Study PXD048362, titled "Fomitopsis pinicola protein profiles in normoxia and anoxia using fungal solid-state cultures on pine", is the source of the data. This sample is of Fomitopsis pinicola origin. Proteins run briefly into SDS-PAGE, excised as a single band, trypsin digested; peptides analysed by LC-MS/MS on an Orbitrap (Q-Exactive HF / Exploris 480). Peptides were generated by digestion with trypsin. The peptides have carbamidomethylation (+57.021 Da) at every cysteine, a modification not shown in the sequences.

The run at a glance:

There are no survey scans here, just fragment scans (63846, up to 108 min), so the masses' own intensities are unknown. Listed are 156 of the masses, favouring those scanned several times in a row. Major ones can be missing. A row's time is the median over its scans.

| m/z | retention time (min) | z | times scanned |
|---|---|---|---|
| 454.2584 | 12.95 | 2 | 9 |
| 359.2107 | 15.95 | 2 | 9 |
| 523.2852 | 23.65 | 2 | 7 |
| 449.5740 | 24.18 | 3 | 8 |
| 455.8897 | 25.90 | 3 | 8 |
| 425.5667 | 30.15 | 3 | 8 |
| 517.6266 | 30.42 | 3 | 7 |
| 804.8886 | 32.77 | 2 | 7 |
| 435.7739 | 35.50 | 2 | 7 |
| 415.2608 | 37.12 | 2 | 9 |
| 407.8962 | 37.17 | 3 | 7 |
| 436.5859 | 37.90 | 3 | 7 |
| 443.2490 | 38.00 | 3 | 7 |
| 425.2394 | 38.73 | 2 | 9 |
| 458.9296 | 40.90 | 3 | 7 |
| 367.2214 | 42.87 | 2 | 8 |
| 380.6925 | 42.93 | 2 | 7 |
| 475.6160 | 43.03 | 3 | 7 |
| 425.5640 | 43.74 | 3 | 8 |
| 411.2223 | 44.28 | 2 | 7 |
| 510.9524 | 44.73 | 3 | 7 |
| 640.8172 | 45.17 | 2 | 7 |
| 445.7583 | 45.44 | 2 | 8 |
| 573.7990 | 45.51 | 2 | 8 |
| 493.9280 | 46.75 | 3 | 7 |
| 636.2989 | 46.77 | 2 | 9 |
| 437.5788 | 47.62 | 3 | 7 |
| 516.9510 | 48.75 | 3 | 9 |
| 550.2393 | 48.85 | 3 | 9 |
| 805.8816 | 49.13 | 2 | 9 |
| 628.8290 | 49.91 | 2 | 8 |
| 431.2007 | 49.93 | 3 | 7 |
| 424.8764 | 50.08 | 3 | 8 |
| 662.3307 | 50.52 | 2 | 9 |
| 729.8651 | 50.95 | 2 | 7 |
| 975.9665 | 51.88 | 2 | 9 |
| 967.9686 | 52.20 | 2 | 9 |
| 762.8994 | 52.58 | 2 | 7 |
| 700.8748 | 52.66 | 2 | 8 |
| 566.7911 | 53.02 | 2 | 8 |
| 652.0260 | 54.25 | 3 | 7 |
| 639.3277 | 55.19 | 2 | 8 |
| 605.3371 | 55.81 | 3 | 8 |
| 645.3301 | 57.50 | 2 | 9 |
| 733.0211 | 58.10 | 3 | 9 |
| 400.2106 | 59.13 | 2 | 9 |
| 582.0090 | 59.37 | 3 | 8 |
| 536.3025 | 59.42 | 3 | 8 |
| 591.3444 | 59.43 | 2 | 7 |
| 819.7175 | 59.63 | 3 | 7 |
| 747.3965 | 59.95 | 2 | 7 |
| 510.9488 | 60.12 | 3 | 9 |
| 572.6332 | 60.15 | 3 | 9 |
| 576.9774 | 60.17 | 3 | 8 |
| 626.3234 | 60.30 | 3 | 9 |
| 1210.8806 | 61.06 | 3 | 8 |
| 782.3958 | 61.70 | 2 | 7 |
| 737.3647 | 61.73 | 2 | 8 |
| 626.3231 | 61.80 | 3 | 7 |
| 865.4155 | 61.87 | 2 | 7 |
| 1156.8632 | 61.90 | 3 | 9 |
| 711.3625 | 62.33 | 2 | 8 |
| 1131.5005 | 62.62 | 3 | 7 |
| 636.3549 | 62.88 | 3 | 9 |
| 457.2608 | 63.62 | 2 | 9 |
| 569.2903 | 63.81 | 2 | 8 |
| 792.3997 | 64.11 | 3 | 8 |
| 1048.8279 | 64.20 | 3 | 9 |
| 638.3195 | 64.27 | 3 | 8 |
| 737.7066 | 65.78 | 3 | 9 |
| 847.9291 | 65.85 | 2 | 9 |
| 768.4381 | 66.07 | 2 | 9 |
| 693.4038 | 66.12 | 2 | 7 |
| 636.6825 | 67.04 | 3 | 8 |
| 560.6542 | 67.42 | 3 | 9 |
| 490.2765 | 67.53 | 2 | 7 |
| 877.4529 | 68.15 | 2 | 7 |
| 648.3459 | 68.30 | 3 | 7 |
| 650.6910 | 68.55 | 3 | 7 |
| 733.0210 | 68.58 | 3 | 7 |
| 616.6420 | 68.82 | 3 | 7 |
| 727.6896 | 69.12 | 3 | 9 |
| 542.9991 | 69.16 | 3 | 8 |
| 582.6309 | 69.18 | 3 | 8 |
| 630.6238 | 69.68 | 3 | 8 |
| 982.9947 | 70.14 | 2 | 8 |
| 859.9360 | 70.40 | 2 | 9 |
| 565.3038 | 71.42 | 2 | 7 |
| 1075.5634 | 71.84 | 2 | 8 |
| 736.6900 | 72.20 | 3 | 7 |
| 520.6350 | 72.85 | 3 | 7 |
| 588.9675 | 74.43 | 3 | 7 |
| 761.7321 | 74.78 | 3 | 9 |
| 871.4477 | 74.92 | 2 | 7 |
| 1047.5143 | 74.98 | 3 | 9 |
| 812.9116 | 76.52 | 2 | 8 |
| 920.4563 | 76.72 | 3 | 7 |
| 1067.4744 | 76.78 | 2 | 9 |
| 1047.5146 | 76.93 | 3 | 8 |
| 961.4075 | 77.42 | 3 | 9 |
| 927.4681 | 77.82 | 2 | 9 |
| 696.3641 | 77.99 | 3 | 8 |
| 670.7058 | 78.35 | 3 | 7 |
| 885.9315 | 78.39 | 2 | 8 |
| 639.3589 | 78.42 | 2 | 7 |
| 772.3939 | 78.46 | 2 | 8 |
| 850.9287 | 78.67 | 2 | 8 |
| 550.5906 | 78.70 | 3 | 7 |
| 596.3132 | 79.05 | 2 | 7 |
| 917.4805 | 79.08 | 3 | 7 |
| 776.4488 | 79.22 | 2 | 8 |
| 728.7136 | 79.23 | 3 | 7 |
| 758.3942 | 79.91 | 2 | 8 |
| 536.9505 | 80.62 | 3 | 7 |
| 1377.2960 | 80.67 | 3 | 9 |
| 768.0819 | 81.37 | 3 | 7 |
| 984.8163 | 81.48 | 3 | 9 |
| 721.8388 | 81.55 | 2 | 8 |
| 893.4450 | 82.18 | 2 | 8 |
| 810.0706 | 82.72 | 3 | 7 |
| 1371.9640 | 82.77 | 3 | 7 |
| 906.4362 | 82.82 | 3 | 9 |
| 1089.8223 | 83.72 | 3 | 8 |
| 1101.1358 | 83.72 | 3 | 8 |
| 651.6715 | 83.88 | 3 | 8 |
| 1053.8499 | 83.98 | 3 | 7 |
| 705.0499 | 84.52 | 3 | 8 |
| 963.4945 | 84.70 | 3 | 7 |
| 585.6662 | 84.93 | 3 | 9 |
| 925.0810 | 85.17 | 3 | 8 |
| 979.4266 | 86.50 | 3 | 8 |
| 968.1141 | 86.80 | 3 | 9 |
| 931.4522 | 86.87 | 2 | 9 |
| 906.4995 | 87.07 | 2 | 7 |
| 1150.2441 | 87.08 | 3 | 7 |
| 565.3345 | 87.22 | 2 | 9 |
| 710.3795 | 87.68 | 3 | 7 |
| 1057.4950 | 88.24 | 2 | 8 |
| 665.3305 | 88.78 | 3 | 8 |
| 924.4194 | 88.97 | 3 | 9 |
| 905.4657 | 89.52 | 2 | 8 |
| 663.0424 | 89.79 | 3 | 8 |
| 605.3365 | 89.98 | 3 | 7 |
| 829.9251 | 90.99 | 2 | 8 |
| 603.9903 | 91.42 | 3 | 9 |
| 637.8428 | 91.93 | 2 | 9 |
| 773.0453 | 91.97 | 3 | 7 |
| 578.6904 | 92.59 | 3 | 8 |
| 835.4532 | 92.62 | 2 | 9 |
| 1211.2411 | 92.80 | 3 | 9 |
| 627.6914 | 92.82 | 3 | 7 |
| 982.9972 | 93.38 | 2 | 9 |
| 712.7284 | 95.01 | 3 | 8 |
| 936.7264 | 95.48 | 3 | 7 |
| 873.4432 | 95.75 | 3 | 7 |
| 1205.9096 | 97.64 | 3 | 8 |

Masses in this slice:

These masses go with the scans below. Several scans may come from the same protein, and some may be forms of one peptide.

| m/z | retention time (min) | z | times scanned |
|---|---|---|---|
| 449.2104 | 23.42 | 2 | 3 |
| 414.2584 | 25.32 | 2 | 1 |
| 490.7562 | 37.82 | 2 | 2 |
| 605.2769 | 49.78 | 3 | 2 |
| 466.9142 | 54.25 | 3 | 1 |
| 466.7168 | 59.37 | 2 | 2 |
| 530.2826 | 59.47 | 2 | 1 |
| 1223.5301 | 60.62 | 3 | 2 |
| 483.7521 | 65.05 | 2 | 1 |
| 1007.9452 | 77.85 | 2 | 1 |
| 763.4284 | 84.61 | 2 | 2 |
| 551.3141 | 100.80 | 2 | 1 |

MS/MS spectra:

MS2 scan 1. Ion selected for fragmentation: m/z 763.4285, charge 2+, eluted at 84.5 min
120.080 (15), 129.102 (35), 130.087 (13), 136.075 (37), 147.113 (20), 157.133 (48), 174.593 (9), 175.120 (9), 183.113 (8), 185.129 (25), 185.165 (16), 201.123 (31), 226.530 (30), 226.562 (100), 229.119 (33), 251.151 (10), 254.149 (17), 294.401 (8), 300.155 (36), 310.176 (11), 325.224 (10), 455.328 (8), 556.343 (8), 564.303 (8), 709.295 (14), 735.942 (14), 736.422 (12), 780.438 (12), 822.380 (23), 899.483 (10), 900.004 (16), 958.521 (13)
Candidate: unknown

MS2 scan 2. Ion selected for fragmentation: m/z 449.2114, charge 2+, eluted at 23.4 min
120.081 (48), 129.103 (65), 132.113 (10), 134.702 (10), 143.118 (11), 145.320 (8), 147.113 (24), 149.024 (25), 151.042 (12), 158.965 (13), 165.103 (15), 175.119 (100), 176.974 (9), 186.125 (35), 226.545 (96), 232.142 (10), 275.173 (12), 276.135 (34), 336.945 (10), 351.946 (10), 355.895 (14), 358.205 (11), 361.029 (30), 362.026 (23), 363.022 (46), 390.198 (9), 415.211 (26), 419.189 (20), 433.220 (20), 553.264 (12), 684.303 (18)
Candidate: unassigned

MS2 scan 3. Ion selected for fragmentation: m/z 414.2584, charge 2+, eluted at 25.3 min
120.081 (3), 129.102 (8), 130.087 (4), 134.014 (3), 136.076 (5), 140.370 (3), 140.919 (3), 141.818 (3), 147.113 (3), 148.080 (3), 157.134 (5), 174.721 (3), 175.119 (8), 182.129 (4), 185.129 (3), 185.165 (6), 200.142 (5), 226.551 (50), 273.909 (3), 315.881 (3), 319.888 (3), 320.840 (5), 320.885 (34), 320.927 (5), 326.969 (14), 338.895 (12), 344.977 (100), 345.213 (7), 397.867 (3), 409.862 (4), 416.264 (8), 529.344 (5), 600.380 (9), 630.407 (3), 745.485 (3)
Candidate: QVAIAAVR - 0.80
Source protein: 3'(2'),5'-bisphosphate nucleotidase (FOMPIDRAFT_1033350, S8F6B7, Fomitopsis schrenkii), if the peptide is right
Peak annotations: 175.119 y1; 200.142 a2; 416.264 y4; 529.344 y5; 600.380 y6

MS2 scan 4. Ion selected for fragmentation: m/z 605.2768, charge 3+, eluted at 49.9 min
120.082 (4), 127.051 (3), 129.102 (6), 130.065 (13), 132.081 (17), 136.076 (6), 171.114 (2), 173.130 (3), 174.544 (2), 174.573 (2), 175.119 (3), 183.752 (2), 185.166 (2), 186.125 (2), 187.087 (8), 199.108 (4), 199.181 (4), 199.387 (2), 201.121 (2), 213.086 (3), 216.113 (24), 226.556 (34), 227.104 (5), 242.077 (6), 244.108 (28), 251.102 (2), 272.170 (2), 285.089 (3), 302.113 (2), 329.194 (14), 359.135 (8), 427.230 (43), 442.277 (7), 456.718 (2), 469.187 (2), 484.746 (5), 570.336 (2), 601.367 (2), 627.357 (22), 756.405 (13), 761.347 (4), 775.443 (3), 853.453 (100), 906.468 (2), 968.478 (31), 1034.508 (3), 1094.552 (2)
Candidate: not identified

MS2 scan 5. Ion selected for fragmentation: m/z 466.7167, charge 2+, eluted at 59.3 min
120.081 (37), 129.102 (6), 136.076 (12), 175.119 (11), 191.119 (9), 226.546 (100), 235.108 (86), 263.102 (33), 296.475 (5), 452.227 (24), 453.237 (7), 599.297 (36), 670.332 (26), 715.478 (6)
Candidate: DFAFGYGR - 0.99
Source protein: Cytochrome P450 (FOMPIDRAFT_1023064, S8E9Z2, Fomitopsis schrenkii)
Peak annotations: 120.081 imm. F; 136.076 imm. Y; 175.119 y1; 235.108 a2; 263.102 b2; 452.227 y4; 599.297 y5; 670.332 y6

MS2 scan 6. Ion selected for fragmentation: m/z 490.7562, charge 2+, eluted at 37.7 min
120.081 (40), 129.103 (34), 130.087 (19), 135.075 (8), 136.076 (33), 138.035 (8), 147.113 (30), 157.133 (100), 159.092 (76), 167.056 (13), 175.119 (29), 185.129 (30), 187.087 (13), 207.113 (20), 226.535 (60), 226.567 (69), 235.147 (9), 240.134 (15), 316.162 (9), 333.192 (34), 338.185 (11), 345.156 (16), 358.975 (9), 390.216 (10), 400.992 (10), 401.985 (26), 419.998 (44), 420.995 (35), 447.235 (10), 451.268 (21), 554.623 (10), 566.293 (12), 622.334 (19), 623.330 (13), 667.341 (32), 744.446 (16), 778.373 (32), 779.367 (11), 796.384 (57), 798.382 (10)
Candidate: ALETDLYR - 0.99
Source protein: Cytochrome P450 (FOMPIDRAFT_1023064, S8E9Z2, Fomitopsis schrenkii)
Peak annotations: 136.076 imm. Y; 157.133 a2; 175.119 y1; 185.129 b2; 338.185 y2; 451.268 y3; 566.293 y4; 667.341 y5; 778.373 y6-H2O; 779.367 y6-NH3; 796.384 y6

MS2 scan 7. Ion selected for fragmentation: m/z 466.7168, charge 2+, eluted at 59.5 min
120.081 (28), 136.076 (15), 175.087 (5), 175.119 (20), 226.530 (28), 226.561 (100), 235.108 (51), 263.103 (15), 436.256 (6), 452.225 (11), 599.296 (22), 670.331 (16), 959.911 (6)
The same precursor as scan 5 and at about the same time. The peaks in common include that scan's b2, y1, y4, y5 and y6.
Candidate: DFAFGYGR - 0.99
Source protein: Cytochrome P450 (FOMPIDRAFT_1023064, S8E9Z2, Fomitopsis schrenkii)
Peak annotations: 120.081 imm. F; 136.076 imm. Y; 175.119 y1; 235.108 a2; 263.103 b2; 452.225 y4; 599.296 y5; 670.331 y6

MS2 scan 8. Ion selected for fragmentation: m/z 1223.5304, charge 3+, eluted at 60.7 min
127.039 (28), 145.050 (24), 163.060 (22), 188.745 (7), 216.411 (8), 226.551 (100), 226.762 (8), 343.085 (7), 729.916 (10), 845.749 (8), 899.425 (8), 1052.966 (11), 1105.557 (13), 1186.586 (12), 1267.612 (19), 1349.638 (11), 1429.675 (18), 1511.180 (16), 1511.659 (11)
Candidate: unassigned

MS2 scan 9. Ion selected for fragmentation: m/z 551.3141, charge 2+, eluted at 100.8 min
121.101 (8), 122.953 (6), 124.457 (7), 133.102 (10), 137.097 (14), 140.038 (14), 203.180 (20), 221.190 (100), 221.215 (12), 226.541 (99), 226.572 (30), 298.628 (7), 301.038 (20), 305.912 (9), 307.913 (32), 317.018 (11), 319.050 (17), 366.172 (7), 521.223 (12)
Candidate: no peptide assigned

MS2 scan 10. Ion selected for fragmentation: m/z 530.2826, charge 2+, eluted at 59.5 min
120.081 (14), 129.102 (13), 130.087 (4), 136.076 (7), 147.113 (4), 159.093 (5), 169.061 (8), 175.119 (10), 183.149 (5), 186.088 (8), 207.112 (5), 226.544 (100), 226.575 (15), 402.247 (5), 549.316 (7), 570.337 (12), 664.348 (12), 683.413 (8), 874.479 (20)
Candidate: GQPLDFGLGR - 0.99
Source protein: 3'(2'),5'-bisphosphate nucleotidase (FOMPIDRAFT_1033350, S8F6B7, Fomitopsis schrenkii)
Peak annotations: 120.081 imm. F; 169.061 b2-NH3; 175.119 y1; 186.088 b2; 402.247 y4; 549.316 y5; 664.348 y6; 874.479 y8

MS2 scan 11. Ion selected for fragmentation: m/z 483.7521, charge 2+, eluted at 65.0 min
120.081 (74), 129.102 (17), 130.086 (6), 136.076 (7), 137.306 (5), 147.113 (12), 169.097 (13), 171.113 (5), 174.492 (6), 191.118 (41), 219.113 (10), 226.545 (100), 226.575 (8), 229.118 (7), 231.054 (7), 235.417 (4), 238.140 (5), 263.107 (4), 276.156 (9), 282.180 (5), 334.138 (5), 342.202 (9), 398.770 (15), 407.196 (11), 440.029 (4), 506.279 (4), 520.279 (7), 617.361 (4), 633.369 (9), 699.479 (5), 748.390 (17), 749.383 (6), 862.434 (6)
Candidate: AFDLLMEK - 0.99
Source protein: Actin-like ATPase domain-containing protein (DAEQUDRAFT_674843, A0A165N4L9, Daedalea quercina)
Peak annotations: 120.081 imm. F; 129.102 y1-H2O; 130.086 y1-NH3; 147.113 y1; 191.118 a2; 219.113 b2; 229.118 DL internal; 276.156 y2; 334.138 b3; 342.202 DLL internal; 407.196 y3; 520.279 y4; 633.369 y5; 748.390 y6

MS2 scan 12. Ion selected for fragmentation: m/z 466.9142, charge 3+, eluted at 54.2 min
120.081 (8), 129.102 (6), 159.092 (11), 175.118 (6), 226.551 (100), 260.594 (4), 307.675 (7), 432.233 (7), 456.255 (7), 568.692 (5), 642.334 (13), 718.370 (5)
Candidate: VREAWPEVWAR - 0.90
Source protein: Actin-like ATPase domain-containing protein (DAEQUDRAFT_674843, A0A165N4L9, Daedalea quercina)
Peak annotations: 159.092 imm. W; 175.118 y1; 432.233 y3; 456.255 b4; 642.334 b5

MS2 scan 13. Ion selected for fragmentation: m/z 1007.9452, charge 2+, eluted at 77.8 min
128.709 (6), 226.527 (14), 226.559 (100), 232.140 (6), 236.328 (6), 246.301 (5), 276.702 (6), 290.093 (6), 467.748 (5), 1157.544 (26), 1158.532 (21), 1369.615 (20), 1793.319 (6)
Candidate: SDESLNPDPQDFAFGYGR - 0.60
Source protein: Cytochrome P450 (FOMPIDRAFT_1023064, S8E9Z2, Fomitopsis schrenkii), if the peptide is right
Peak annotations: 232.140 y2; 1157.544 y10; 1369.615 y12

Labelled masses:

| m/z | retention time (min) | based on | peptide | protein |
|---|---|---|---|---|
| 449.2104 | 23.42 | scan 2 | unassigned | - |
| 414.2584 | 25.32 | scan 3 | QVAIAAVR (uncertain) | 3'(2'),5'-bisphosphate nucleotidase (S8F6B7), if the peptide is right |
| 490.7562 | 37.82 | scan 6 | ALETDLYR | Cytochrome P450 (S8E9Z2) |
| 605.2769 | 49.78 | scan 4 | unassigned | - |
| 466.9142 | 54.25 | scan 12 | VREAWPEVWAR | Actin-like ATPase domain-containing protein (A0A165N4L9) |
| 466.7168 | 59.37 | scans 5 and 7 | DFAFGYGR | Cytochrome P450 (S8E9Z2) |
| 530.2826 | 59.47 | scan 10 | GQPLDFGLGR | 3'(2'),5'-bisphosphate nucleotidase (S8F6B7) |
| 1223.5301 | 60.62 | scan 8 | unassigned | - |
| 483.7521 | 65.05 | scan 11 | AFDLLMEK | Actin-like ATPase domain-containing protein (A0A165N4L9) |
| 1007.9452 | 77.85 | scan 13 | SDESLNPDPQDFAFGYGR (uncertain) | Cytochrome P450 (S8E9Z2), if the peptide is right |
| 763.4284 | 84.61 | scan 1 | unassigned | - |
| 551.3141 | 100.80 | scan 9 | unassigned | - |

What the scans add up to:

- Scans 5, 6 and 7: 2 peptides of Cytochrome P450 (FOMPIDRAFT_1023064, S8E9Z2, Fomitopsis schrenkii). These scans cover residues 241-248 and 420-427 of its 499 residues. Scan 13 may belong here too.
- Scans 11 and 12: 2 peptides of Actin-like ATPase domain-containing protein (DAEQUDRAFT_674843, A0A165N4L9, Daedalea quercina). These scans cover residues 70-77 and 177-187 of its 775 residues.